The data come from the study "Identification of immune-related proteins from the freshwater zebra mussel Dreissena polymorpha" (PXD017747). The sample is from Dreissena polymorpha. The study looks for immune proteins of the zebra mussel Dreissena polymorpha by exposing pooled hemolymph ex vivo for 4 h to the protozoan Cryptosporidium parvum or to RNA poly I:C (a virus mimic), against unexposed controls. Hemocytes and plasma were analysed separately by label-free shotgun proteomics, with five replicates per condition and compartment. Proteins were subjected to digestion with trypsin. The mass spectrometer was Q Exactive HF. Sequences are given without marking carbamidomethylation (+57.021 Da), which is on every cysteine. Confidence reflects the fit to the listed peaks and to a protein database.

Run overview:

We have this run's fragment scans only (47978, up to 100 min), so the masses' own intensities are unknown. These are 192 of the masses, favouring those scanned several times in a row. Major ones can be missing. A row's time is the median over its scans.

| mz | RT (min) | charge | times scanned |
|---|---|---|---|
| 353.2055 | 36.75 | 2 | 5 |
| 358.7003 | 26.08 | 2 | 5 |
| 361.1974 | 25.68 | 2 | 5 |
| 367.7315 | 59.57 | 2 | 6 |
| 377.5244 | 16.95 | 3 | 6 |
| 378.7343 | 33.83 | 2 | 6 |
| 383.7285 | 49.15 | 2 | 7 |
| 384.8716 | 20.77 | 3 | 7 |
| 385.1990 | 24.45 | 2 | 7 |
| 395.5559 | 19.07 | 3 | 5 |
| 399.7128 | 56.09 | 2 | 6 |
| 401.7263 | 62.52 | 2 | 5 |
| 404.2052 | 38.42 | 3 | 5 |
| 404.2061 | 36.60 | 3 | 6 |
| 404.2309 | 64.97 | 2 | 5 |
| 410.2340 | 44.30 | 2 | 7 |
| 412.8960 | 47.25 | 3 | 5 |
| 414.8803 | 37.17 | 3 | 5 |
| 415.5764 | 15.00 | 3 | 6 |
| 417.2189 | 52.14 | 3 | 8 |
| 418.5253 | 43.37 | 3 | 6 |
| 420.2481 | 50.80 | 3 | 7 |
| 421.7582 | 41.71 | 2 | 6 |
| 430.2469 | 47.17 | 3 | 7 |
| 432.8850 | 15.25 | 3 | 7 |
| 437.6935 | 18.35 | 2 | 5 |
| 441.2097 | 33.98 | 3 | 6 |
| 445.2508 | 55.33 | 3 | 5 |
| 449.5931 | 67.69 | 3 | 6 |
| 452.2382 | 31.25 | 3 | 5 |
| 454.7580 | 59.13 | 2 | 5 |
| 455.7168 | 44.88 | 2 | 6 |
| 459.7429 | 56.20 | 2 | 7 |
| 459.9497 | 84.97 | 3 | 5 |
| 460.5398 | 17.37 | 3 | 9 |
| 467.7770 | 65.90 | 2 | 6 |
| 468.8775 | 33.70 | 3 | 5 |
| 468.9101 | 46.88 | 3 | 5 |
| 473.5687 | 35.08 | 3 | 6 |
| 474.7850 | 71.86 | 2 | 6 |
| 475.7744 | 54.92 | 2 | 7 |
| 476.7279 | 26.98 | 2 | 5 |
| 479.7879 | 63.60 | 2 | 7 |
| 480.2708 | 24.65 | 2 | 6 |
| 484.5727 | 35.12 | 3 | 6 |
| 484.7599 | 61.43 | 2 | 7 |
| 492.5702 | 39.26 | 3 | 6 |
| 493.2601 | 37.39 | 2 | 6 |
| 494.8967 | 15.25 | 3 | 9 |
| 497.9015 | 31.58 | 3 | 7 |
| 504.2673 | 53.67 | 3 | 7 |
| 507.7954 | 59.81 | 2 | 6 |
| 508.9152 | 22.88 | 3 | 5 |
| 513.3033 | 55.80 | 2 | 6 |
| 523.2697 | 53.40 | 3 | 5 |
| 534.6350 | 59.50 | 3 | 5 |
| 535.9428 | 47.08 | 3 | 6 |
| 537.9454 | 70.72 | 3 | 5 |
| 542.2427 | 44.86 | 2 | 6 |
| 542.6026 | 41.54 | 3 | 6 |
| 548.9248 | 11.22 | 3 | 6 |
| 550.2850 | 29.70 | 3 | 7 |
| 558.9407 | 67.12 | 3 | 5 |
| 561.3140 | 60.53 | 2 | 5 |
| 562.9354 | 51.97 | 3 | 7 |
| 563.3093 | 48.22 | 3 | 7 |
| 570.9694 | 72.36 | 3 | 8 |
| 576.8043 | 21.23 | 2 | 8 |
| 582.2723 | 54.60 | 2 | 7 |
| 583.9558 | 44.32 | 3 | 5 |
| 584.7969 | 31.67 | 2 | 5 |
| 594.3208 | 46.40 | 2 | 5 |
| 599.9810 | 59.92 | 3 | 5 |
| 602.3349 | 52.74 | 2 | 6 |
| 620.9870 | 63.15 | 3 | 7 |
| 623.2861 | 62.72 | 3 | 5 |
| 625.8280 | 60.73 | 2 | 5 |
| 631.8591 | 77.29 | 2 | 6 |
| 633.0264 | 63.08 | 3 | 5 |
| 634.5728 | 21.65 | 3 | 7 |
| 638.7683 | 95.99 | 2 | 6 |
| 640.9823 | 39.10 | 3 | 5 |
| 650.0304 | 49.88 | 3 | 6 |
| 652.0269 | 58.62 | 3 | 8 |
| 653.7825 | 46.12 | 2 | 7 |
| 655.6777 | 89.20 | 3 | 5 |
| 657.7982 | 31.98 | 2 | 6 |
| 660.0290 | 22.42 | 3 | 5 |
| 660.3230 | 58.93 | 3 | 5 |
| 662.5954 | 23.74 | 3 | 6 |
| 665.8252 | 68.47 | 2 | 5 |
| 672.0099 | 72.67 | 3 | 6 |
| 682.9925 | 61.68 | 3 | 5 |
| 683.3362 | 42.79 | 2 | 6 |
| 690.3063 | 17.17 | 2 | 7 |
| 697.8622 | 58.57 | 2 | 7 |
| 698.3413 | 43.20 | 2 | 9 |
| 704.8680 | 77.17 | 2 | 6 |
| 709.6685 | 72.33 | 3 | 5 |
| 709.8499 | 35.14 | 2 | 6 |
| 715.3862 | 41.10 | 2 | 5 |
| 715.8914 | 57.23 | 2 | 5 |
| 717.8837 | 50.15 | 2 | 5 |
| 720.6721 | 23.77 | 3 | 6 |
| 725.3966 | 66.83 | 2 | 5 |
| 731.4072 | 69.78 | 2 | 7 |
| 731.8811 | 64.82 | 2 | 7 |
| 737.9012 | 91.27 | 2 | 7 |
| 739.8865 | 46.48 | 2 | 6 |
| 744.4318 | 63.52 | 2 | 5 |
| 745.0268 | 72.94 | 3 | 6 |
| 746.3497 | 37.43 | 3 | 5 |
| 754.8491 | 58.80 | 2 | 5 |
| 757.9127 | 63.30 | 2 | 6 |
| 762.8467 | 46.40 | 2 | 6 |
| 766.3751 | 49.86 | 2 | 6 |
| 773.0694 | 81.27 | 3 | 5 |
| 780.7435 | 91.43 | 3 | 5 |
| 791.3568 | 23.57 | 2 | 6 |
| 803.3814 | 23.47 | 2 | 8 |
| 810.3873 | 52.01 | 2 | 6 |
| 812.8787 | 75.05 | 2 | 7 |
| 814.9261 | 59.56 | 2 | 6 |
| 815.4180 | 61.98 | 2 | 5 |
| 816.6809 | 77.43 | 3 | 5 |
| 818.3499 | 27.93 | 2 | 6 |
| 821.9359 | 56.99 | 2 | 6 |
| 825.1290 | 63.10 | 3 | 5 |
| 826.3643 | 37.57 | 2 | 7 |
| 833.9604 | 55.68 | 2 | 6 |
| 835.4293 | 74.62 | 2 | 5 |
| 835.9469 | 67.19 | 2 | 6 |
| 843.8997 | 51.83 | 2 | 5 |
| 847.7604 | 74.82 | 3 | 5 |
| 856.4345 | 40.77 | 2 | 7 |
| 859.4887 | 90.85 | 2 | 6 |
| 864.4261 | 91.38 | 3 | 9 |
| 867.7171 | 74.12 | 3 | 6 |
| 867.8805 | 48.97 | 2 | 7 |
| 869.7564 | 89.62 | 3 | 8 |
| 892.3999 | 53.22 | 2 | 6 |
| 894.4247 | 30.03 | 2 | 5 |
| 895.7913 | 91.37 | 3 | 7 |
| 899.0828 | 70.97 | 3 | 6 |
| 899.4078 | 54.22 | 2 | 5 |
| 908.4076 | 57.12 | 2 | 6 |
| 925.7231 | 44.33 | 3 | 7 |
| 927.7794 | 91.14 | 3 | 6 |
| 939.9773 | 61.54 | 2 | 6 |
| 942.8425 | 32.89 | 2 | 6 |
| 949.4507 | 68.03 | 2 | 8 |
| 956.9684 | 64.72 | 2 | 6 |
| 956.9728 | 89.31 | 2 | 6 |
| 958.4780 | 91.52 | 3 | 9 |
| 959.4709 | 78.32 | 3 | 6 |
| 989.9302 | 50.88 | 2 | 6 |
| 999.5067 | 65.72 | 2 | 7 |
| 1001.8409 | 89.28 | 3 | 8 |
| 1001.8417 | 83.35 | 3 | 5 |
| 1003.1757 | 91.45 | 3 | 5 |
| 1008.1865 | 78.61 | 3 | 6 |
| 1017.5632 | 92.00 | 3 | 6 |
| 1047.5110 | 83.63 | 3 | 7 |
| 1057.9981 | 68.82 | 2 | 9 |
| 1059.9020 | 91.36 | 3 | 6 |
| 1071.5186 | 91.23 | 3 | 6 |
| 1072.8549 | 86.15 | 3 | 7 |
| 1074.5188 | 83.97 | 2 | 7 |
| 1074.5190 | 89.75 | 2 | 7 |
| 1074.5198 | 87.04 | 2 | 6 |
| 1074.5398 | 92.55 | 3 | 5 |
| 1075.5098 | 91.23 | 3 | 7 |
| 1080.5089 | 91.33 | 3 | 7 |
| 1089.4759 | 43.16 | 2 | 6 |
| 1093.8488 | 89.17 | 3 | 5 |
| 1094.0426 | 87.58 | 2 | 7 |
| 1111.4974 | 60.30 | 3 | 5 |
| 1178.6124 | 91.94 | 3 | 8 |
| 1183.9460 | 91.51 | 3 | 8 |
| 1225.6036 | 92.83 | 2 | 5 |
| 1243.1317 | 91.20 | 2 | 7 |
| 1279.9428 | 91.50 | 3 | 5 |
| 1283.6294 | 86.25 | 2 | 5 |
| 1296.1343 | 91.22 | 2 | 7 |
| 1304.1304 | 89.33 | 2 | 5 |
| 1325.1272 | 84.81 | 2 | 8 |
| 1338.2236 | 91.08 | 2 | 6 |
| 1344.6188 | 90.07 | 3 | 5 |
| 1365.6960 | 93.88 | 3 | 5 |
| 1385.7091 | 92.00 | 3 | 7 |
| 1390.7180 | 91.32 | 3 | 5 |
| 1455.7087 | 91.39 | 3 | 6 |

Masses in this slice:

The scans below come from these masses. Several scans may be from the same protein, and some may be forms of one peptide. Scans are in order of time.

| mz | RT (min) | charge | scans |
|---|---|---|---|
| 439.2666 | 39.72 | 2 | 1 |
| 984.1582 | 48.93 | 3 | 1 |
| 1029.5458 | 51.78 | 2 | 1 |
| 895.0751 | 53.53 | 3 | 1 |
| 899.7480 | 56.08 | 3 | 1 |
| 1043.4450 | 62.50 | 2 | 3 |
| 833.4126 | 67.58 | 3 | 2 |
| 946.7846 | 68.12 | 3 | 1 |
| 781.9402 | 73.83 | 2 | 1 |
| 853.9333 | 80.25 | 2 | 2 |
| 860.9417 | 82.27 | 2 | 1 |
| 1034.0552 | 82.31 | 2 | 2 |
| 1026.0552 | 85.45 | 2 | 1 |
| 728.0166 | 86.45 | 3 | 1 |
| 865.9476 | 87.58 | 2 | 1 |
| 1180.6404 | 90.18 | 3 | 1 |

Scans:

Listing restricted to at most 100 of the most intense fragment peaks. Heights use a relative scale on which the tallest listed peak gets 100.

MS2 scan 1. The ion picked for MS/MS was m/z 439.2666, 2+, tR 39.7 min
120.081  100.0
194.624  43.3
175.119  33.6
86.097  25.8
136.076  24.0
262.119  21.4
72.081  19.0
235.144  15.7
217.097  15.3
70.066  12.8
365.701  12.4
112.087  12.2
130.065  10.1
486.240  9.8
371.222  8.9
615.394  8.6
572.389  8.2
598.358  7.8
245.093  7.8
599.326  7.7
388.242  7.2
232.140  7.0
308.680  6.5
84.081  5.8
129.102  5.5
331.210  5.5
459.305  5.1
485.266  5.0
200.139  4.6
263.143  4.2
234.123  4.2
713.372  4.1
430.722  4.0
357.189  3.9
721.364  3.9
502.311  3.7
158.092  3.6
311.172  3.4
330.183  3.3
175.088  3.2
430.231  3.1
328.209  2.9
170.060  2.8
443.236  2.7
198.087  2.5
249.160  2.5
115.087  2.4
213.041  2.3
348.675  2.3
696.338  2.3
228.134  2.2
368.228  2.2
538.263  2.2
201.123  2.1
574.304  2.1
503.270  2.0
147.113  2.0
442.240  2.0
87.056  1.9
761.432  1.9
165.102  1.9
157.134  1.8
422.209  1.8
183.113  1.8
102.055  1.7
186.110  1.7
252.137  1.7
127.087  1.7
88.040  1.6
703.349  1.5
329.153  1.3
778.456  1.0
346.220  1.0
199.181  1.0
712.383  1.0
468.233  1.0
Top hit: VYLK(carb)GVR (prob. 65%); else something unlisted (prob. 35%)
From: NTR domain-containing protein (DPMN_128611, A0A9D4JWL6), if the peptide is right
Explained peaks: immonium V 72.081; immonium L/I 86.097; immonium R-NH3 112.087; immonium Y 136.076; y1-NH3 158.092; y1 175.119; a2 235.144; b2 263.143; y3 331.210; y4 502.311; y5 615.394; y6-NH3 761.432; y6 778.456

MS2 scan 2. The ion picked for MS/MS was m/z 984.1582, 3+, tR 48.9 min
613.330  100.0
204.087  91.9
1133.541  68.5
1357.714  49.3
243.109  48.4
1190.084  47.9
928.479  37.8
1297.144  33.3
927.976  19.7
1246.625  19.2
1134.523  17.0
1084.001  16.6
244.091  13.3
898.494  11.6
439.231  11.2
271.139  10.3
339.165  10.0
Top hit: NAGLTILTNANVNAEHIHRETTECAAK picked at isotope +2 (prob. 55%); else something unlisted (prob. 45%)
From: NTR domain-containing protein (DPMN_128611, A0A9D4JWL6), if the peptide is right
Explained peaks: b3 243.109; b4-NH3 339.165; b5-H2O 439.231; b9 898.494; y20(2+) 1133.541; y21(2+) 1190.084; y22(2+) 1246.625; y23(2+) 1297.144

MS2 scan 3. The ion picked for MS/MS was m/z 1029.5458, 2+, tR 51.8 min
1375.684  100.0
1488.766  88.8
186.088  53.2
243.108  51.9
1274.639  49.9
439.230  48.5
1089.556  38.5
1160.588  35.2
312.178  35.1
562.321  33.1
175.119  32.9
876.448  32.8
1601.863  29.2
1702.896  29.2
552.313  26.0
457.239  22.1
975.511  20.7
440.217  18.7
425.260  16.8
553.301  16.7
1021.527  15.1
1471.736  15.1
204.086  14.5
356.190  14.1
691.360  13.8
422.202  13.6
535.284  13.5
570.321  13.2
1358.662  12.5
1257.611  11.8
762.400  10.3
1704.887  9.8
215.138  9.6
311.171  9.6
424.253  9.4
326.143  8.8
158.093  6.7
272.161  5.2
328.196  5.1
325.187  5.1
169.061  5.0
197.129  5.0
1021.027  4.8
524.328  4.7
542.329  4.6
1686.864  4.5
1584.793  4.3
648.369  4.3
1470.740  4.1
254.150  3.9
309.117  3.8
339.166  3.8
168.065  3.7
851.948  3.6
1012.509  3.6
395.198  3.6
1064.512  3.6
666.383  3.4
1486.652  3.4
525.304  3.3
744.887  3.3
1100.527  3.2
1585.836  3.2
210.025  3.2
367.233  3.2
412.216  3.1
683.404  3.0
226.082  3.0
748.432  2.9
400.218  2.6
Top hit: NAGLTILTNANVNAEHIHR (prob. 99%)
From: NTR domain-containing protein (DPMN_128611, A0A9D4JWL6)
Explained peaks: a2 158.093; b2-NH3 169.061; y1 175.119; b2 186.088; int(LT-H2O) 197.129; int(LT) 215.138; b3-NH3 226.082; b3 243.108; int(GLT-H2O) 254.150; int(GLT) 272.161; y2 312.178; a4 328.196; b4-NH3 339.166; b4 356.190; int(LTNA) 400.218; y3 425.260; b5-H2O 439.230; b5-NH3 440.217; b5 457.239; a6 542.329; b6-H2O 552.313; b6-NH3 553.301; y4 562.321; b6 570.321; b7-NH3 666.383; b7 683.404; y5 691.360; y13(2+) 744.887; y6 762.400; y15(2+) 851.948; y7 876.448; y8 975.511; precursor-NH3(2+) 1021.027; y9 1089.556; y10 1160.588; y11-NH3 1257.611; y11 1274.639; y12-NH3 1358.662; y12 1375.684; y13-H2O 1470.740; y13-NH3 1471.736; y13 1488.766; y14 1601.863; y15 1702.896

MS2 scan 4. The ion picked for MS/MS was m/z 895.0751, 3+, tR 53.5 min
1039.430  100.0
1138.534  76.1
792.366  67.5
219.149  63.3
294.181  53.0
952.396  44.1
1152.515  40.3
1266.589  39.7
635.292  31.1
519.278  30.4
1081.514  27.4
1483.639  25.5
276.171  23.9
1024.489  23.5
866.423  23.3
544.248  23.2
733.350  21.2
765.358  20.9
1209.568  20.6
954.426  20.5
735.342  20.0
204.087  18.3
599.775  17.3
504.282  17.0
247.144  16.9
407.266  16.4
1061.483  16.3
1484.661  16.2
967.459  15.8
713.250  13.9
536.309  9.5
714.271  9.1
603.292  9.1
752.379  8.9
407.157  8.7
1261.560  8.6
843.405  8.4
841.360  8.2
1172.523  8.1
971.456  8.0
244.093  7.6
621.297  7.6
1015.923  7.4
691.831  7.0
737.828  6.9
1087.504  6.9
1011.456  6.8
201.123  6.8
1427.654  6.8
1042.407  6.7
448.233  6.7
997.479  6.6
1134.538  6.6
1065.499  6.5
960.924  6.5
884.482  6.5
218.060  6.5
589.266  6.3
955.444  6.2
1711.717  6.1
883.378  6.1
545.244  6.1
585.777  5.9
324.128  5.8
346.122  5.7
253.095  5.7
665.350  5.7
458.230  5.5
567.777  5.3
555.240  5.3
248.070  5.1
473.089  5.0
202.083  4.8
Top hit: VFKEMEAHDLGCGAGGGTNSEEIFK (prob. 99%)
From: NTR domain-containing protein (DPMN_128611, A0A9D4JWL6)
Explained peaks: int(NS) 202.083; int(GC) 218.060; a2 219.149; b2 247.144; int(HD) 253.095; y2-H2O 276.171; y2 294.181; int(AHD) 324.128; int(SEE) 346.122; y3 407.266; b4 504.282; y4-NH3 519.278; y4 536.309; b9(2+) 544.248; y5 665.350; y6-NH3 735.342; b13(2+) 737.828; y6 752.379; y7 866.423; b8-NH3 955.444; y8 967.459; y9 1024.489; y10 1081.514; b9 1087.504; y11 1138.534; y12 1209.568; y13 1266.589; y15 1483.639

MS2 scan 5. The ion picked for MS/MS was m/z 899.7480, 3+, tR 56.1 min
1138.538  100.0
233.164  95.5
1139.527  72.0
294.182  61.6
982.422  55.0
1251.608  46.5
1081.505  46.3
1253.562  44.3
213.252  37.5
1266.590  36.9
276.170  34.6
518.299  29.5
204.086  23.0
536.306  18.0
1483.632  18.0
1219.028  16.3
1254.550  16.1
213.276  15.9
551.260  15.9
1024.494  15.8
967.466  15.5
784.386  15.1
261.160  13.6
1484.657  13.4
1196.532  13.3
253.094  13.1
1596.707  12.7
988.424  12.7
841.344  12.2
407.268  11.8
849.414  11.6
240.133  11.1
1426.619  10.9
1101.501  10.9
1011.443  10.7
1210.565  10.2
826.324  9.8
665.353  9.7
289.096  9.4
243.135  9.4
Top hit: unassigned

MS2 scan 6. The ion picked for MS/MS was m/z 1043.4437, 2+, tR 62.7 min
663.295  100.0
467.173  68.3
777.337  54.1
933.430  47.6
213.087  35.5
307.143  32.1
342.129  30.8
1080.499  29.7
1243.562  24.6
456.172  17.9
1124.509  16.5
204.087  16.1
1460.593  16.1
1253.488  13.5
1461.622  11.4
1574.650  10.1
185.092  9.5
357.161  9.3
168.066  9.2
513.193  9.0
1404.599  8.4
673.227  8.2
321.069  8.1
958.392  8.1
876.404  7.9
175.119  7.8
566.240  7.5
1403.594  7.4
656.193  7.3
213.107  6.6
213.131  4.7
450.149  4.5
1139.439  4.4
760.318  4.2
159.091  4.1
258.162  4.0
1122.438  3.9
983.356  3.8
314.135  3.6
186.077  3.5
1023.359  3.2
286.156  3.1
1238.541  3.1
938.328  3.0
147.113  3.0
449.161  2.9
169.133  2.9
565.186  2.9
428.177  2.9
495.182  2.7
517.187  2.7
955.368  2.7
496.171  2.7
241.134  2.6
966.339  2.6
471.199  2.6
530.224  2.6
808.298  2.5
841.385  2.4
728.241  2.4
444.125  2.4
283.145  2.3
Top hit: AVPDENGCYFGVNPVCCK (prob. 99%)
From: NTR domain-containing protein (DPMN_128611, A0A9D4JWL6)
Explained peaks: y1 147.113; int(PD-CO) 185.092; int(PD) 213.087; y2 307.143; int(CC) 321.069; int(PDE) 342.129; int(PVC) 357.161; y3-H2O 449.161; y3-NH3 450.149; int(PDEN) 456.172; y3 467.173; int(NPVC) 471.199; int(PDENG) 513.193; int(PVCC) 517.187; y4 566.240; y5 663.295; int(PDENGC) 673.227; y6-NH3 760.318; y6 777.337; y7 876.404; y8 933.430; y16(2+) 958.392; y9 1080.499; y10 1243.562; y11 1403.594; y11 M+1 1404.599; y12 1460.593; y13 1574.650

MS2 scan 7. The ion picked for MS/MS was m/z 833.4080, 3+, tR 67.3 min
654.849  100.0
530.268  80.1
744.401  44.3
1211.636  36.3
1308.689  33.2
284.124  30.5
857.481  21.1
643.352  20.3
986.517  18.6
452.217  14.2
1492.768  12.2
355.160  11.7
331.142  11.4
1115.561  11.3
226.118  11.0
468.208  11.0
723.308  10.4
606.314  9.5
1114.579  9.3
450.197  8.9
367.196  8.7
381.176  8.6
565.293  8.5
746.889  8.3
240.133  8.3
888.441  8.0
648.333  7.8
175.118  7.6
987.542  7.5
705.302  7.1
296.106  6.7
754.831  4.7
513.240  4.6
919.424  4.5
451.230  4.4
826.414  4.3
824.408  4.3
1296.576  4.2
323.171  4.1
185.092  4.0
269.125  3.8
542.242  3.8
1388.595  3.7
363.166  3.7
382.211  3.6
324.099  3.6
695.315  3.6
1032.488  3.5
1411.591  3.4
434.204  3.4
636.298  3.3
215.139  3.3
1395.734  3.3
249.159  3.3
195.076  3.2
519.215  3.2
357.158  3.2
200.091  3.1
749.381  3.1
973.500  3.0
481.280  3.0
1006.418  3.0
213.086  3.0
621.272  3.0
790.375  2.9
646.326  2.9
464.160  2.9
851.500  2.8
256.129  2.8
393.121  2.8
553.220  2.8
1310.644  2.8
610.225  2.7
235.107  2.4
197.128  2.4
Top hit: GLCYSAAPGEPSPPQEITLPSNGR (prob. 99%)
From: NTR domain-containing protein (DPMN_128611, A0A9D4JWL6)
Explained peaks: y1 175.118; int(PS) 185.092; int(IT-H2O) 197.128; int(IT) 215.139; int(PQ) 226.118; int(AAP) 240.133; int(PGE) 284.124; int(CY-CO) 296.106; int(PPQ) 323.171; int(CY) 324.099; b3 331.142; int(PQE) 355.160; int(PGEP) 381.176; int(PGEPS) 468.208; y5-NH3 513.240; y5 530.268; int(PPQEI) 565.293; y11(2+) 606.314; int(PSPPQE) 636.298; y6 643.352; y12-NH3(2+) 646.326; y12(2+) 654.849; a7 695.315; b7-H2O 705.302; b7 723.308; y7 744.401; y14(2+) 746.889; y8 857.481; y17(2+) 888.441; y9 986.517; b10 1006.418; y10 1114.579; y11 1211.636; y12 1308.689; y13 1395.734; y14 1492.768

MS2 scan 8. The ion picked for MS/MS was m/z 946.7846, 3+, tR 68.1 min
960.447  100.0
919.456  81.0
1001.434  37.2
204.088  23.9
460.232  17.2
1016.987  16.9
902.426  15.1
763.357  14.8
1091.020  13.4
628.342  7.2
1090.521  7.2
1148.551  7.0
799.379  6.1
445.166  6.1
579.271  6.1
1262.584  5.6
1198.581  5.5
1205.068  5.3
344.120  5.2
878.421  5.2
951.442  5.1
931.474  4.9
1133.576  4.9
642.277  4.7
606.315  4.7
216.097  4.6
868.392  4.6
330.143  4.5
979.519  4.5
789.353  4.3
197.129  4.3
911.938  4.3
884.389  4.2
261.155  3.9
Top hit: LTTNNDFLPSGGAGCIVSDPSRPCFR (prob. 90%)
From: Peroxidase (DPMN_105256, A0A9D4K317)
Explained peaks: b2-H2O 197.129; int(TN) 216.097; int(TNN) 330.143; int(NND) 344.120; int(TNND) 445.166; y7(2+) 460.232; y4 579.271; b6-NH3 642.277; b8-NH3 902.426; b8 919.456; y18-H2O(2+) 951.442; y18(2+) 960.447; y19(2+) 1016.987; y20(2+) 1090.521; y20(2+) M+1 1091.020; y22(2+) 1205.068

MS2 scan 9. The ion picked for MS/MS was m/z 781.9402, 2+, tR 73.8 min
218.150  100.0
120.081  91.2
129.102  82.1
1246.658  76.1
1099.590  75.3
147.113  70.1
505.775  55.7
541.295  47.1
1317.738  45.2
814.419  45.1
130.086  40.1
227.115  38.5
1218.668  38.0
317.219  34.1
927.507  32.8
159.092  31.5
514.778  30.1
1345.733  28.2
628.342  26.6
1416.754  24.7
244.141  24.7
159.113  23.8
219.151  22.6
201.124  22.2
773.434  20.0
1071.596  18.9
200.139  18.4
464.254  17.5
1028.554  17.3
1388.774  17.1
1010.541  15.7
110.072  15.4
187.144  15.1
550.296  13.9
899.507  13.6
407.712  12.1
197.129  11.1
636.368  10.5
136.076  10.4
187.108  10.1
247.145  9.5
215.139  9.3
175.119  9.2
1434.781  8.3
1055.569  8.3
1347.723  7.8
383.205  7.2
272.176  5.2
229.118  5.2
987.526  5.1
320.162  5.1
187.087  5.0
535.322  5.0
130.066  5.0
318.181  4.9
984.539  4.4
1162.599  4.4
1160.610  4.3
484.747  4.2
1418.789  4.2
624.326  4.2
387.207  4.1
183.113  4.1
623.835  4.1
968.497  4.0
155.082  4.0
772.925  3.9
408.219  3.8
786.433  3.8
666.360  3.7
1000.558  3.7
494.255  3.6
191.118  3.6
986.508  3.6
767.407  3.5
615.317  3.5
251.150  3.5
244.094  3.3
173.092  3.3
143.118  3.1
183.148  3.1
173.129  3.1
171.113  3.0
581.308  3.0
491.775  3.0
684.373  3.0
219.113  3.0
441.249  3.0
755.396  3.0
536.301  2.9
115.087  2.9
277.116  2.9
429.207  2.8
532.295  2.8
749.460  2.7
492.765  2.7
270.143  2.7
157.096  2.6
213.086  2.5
Top hit: SRPSSLWLTAFVAK (prob. 99%)
From: NTR domain-containing protein (DPMN_128611, A0A9D4JWL6)
Explained peaks: immonium F 120.081; y1-H2O 129.102; y1-NH3 130.086; int(VA-CO) 143.118; y1 147.113; int(TA-H2O) 155.082; immonium W 159.092; int(VA) 171.113; int(TA) 173.092; int(LT-CO) 187.144; int(AF-CO) 191.118; int(LT-H2O) 197.129; y2-H2O 200.139; y2-NH3 201.124; int(LT) 215.139; y2 218.150; int(AF) 219.113; int(FV-CO) 219.151; b2-NH3 227.115; b2 244.141; int(FV) 247.145; y3 317.219; int(AFV) 318.181; int(TAF) 320.162; b7(2+) 407.712; b8(2+) 464.254; b9-H2O(2+) 505.775; b9(2+) 514.778; y5 535.322; b10-H2O(2+) 541.295; b10(2+) 550.296; b11-NH3(2+) 615.317; b11(2+) 623.835; b6 628.342; y6 636.368; int(PSSLWL) 684.373; y7 749.460; precursor-H2O(2+) 772.925; precursor-NH3(2+) 773.434; b7 814.419; a8 899.507; b8 927.507; a9 1000.558; b9-H2O 1010.541; b9 1028.554; a10 1071.596; b10 1099.590; a11 1218.668; b11 1246.658; a12 1317.738; b12 1345.733; a13 1388.774; b13 1416.754

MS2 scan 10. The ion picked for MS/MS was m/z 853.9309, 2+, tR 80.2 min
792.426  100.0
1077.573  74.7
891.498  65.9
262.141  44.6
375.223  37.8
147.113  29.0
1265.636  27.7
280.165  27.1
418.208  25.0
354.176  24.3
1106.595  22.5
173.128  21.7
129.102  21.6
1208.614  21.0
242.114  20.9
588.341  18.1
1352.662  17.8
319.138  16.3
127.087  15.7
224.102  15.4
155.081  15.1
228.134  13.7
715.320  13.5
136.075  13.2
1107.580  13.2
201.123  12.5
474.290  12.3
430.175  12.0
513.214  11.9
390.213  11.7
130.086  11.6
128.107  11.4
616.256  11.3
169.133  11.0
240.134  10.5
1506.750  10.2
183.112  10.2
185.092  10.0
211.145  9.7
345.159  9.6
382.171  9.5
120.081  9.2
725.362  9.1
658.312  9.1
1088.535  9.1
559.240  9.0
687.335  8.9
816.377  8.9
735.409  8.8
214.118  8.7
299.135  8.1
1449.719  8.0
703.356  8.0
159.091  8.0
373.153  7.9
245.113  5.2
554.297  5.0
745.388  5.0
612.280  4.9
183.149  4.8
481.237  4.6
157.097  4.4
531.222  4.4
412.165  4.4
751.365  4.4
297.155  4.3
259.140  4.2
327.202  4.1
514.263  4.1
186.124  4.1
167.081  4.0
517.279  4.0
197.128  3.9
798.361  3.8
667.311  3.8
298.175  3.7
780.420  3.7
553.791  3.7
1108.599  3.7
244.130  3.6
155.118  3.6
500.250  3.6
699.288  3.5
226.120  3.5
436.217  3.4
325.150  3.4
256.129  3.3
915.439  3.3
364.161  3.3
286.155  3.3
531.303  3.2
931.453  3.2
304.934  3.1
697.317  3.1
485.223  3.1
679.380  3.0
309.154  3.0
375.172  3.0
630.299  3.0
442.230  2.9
Top hit: VTGPSGMWVGFNVIDK (prob. 99%)
From: NTR domain-containing protein (DPMN_128611, A0A9D4JWL6)
Explained peaks: immonium F 120.081; int(GP-CO) 127.087; y1-H2O 129.102; y1-NH3 130.086; y1 147.113; int(GP) 155.081; int(VG) 157.097; immonium W 159.091; int(PS-H2O) 167.081; a2 173.128; b2-H2O 183.112; int(PS) 185.092; int(NV-CO) 186.124; b2 201.123; int(NV) 214.118; int(GPS-H2O) 224.102; b3-H2O 240.134; int(GPS) 242.114; y2-H2O 244.130; y2-NH3 245.113; int(TGP) 256.129; y2 262.141; int(WV) 286.155; int(GPSG) 299.135; int(GFN) 319.138; int(NVI) 327.202; int(PSGM) 373.153; y3 375.223; int(VGFN) 418.208; b5 442.230; y4 474.290; b6-H2O 481.237; y5 588.341; b7-H2O 612.280; b7 630.299; y13(2+) 725.362; y6 735.409; y7 792.426; b8-H2O 798.361; b8 816.377; y8 891.498; b9 915.439; y9 1077.573; y10 1208.614; y11 1265.636; y12 1352.662; y13 1449.719; y14 1506.750

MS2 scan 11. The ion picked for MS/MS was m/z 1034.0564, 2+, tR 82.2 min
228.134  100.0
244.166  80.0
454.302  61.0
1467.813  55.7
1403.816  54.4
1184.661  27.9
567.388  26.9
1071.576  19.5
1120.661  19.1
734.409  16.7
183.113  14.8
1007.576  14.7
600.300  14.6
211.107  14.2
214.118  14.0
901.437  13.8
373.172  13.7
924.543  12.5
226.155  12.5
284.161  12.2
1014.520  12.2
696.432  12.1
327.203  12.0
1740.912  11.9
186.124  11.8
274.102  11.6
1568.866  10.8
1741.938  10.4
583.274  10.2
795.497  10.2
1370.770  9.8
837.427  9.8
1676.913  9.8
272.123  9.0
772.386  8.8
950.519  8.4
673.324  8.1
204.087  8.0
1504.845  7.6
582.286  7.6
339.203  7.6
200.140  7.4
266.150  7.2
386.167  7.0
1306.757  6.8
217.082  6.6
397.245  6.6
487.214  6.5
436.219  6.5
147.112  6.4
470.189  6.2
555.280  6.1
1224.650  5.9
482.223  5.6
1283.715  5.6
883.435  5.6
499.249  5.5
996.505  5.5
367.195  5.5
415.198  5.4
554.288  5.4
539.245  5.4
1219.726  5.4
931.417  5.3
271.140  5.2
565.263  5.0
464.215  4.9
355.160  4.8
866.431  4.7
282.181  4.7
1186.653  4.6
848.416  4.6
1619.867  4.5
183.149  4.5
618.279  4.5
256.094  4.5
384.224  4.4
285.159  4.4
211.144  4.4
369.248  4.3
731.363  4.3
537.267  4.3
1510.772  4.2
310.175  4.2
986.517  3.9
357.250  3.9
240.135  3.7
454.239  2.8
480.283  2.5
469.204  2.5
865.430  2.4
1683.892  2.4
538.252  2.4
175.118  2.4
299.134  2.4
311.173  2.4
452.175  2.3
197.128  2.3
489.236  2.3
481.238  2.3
Top hit: no confident match

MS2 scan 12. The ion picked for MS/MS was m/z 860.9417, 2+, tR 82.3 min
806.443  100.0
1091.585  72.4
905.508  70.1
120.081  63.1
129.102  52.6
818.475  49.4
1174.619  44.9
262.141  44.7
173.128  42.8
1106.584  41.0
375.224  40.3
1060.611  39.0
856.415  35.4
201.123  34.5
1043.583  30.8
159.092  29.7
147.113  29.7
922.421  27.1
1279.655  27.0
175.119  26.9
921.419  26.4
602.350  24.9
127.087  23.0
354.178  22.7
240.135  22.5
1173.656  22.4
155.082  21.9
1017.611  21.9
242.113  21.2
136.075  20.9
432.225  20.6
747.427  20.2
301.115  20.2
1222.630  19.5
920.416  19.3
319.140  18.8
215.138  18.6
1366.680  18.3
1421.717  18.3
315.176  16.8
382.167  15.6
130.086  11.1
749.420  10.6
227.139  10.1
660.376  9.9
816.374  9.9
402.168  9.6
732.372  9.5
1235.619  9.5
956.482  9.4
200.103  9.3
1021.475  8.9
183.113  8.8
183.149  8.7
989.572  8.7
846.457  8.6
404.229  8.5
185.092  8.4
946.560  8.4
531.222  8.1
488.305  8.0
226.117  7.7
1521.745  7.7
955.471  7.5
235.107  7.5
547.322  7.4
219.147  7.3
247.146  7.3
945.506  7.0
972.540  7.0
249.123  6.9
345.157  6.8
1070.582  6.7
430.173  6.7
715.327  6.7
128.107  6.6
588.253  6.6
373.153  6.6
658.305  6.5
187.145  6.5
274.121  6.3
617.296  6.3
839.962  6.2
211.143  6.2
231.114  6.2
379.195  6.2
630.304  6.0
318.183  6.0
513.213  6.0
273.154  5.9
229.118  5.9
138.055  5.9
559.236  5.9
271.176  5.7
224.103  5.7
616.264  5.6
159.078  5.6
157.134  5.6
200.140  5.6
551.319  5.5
Top hit: unidentified

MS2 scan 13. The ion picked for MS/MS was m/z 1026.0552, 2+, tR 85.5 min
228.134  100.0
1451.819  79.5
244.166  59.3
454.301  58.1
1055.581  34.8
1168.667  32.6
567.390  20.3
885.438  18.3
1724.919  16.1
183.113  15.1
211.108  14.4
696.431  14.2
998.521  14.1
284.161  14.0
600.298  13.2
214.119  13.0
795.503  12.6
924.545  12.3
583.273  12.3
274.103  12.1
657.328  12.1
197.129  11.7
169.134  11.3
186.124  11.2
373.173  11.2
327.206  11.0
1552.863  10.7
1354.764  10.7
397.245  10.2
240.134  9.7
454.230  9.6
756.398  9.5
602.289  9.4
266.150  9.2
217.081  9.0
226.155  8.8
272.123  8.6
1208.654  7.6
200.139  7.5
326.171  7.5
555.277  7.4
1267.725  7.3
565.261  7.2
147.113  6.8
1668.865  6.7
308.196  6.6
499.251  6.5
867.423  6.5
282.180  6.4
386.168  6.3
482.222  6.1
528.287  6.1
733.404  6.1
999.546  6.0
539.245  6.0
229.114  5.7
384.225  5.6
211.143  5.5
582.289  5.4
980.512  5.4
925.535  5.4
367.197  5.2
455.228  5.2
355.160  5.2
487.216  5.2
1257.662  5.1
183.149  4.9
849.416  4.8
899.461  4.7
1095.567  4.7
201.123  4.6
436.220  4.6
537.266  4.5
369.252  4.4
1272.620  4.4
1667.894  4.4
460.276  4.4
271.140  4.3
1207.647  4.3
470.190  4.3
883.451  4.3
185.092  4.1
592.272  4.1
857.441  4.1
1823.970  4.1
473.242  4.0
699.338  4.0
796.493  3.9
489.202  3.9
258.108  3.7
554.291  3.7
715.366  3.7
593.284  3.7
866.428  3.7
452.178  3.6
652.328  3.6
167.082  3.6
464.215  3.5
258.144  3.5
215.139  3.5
Top hit: unidentified

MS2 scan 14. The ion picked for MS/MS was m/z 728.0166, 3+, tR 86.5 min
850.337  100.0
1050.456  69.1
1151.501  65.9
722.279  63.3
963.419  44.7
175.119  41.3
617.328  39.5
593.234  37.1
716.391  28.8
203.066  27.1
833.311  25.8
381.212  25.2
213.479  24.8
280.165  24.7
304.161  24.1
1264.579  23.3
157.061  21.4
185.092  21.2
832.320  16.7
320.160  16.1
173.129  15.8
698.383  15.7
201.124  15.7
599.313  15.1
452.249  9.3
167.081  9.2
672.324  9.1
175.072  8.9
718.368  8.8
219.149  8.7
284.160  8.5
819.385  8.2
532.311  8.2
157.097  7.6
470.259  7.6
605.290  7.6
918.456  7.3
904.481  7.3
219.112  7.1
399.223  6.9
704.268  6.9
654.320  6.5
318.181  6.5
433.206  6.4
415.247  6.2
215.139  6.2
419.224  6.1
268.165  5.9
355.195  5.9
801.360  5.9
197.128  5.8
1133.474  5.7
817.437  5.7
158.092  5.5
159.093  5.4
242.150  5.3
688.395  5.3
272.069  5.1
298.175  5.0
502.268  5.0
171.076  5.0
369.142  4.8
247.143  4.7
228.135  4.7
Top hit: SDPSLTAFVLTSLQECEER (prob. 99%)
From: NTR domain-containing protein (DPMN_128611, A0A9D4JWL6)
Explained peaks: int(PS-CO) 157.097; y1-NH3 158.092; int(PS-H2O) 167.081; int(SL-CO) 173.129; a2 175.072; y1 175.119; int(PS) 185.092; int(LT-H2O) 197.128; int(SL) 201.124; b2 203.066; int(LT) 215.139; int(AF) 219.112; int(FV-CO) 219.149; int(LQ) 242.150; int(FV) 247.143; int(PSL-H2O) 280.165; int(PSL) 298.175; y2 304.161; int(AFV) 318.181; int(TAF) 320.160; b4-H2O 369.142; int(PSLT) 399.223; y3 433.206; int(PSLTA) 470.259; y4 593.234; int(PSLTAF) 617.328; b7 672.324; y5-H2O 704.268; y5 722.279; b8 819.385; y6-H2O 832.320; y6-NH3 833.311; y6 850.337; b9 918.456; y7 963.419; y8 1050.456; y9 1151.501; y10 1264.579

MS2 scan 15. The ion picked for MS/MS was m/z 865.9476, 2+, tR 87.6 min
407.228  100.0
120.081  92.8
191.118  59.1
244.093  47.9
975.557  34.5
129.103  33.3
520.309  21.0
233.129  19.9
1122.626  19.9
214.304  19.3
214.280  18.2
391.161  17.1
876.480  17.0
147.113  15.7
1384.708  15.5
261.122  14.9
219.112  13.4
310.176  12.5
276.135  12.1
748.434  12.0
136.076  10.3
Top hit: AFQDFFVQLDLPYK (prob. 99%)
From: NTR domain-containing protein (DPMN_128611, A0A9D4JWL6)
Explained peaks: immonium F 120.081; y1-H2O 129.103; immonium Y 136.076; y1 147.113; a2 191.118; b2 219.112; int(PY-CO) 233.129; int(QD) 244.093; int(PY) 261.122; int(FQ) 276.135; y2 310.176; int(FQD) 391.161; y3 407.228; y4 520.309; y6 748.434; y7 876.480; y8 975.557; y9 1122.626; y11 1384.708

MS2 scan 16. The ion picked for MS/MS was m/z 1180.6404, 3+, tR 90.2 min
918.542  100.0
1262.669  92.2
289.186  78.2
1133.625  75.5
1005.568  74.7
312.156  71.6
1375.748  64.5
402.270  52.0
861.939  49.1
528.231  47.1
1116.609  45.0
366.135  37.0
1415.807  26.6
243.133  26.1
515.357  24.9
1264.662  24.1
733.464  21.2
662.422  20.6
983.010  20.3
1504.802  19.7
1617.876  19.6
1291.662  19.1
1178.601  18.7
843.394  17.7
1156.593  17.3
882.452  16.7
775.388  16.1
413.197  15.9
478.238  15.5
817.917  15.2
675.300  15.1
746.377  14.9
Top hit: VVPVDTDFVGPHLLTTSAALEIEQSGQAFLLAAK picked at isotope +2 (prob. 90%)
From: Peroxidase (DPMN_105256, A0A9D4K317)
Explained peaks: int(LE) 243.133; y3 289.186; int(PVD) 312.156; y4 402.270; y5 515.357; int(PVDTD) 528.231; y6 662.422; int(PVDTDF) 675.300; y7 733.464; y9 918.542; y10 1005.568; y11-NH3 1116.609; y11 1133.625; y12 1262.669; y13 1375.748; y14 1504.802; y15 1617.876

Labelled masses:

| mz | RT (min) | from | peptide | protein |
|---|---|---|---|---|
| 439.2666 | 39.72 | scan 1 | VYLK(carb)GVR (uncertain) | NTR domain-containing protein (A0A9D4JWL6), if the peptide is right |
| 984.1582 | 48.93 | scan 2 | NAGLTILTNANVNAEHIHRETTECAAK picked at isotope +2 (uncertain) | NTR domain-containing protein (A0A9D4JWL6), if the peptide is right |
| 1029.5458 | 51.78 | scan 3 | NAGLTILTNANVNAEHIHR | NTR domain-containing protein (A0A9D4JWL6) |
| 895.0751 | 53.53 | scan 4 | VFKEMEAHDLGCGAGGGTNSEEIFK | NTR domain-containing protein (A0A9D4JWL6) |
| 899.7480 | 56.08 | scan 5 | unknown | - |
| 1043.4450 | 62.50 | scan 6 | AVPDENGCYFGVNPVCCK | NTR domain-containing protein (A0A9D4JWL6) |
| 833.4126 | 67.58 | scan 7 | GLCYSAAPGEPSPPQEITLPSNGR | NTR domain-containing protein (A0A9D4JWL6) |
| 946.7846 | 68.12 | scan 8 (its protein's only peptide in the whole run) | LTTNNDFLPSGGAGCIVSDPSRPCFR | Peroxidase (A0A9D4K317) (rests on one peptide) |
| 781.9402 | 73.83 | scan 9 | SRPSSLWLTAFVAK | NTR domain-containing protein (A0A9D4JWL6) |
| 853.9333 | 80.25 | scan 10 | VTGPSGMWVGFNVIDK | NTR domain-containing protein (A0A9D4JWL6) |
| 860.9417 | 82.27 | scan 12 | unknown | - |
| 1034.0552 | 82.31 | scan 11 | unknown | - |
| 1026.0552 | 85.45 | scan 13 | unknown | - |
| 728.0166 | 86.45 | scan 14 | SDPSLTAFVLTSLQECEER | NTR domain-containing protein (A0A9D4JWL6) |
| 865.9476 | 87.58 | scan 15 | AFQDFFVQLDLPYK | NTR domain-containing protein (A0A9D4JWL6) |
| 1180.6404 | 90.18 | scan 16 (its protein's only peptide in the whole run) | VVPVDTDFVGPHLLTTSAALEIEQSGQAFLLAAK picked at isotope +2 | Peroxidase (A0A9D4K317) (rests on one peptide) |

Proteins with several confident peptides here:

- Scans 3, 4, 6, 7, 9, 10, 14 and 15: 8 peptides of NTR domain-containing protein (DPMN_128611, A0A9D4JWL6). These scans cover residues 43-58, 74-117, 131-148, 306-319, 351-374, 566-579 and 637-655 of its 1228 residues. Scans 1 and 2 may belong here too.
- Scans 8 and 16: 2 peptides of Peroxidase (DPMN_105256, A0A9D4K317). These scans cover residues 70-103 and 336-361 of its 1180 residues.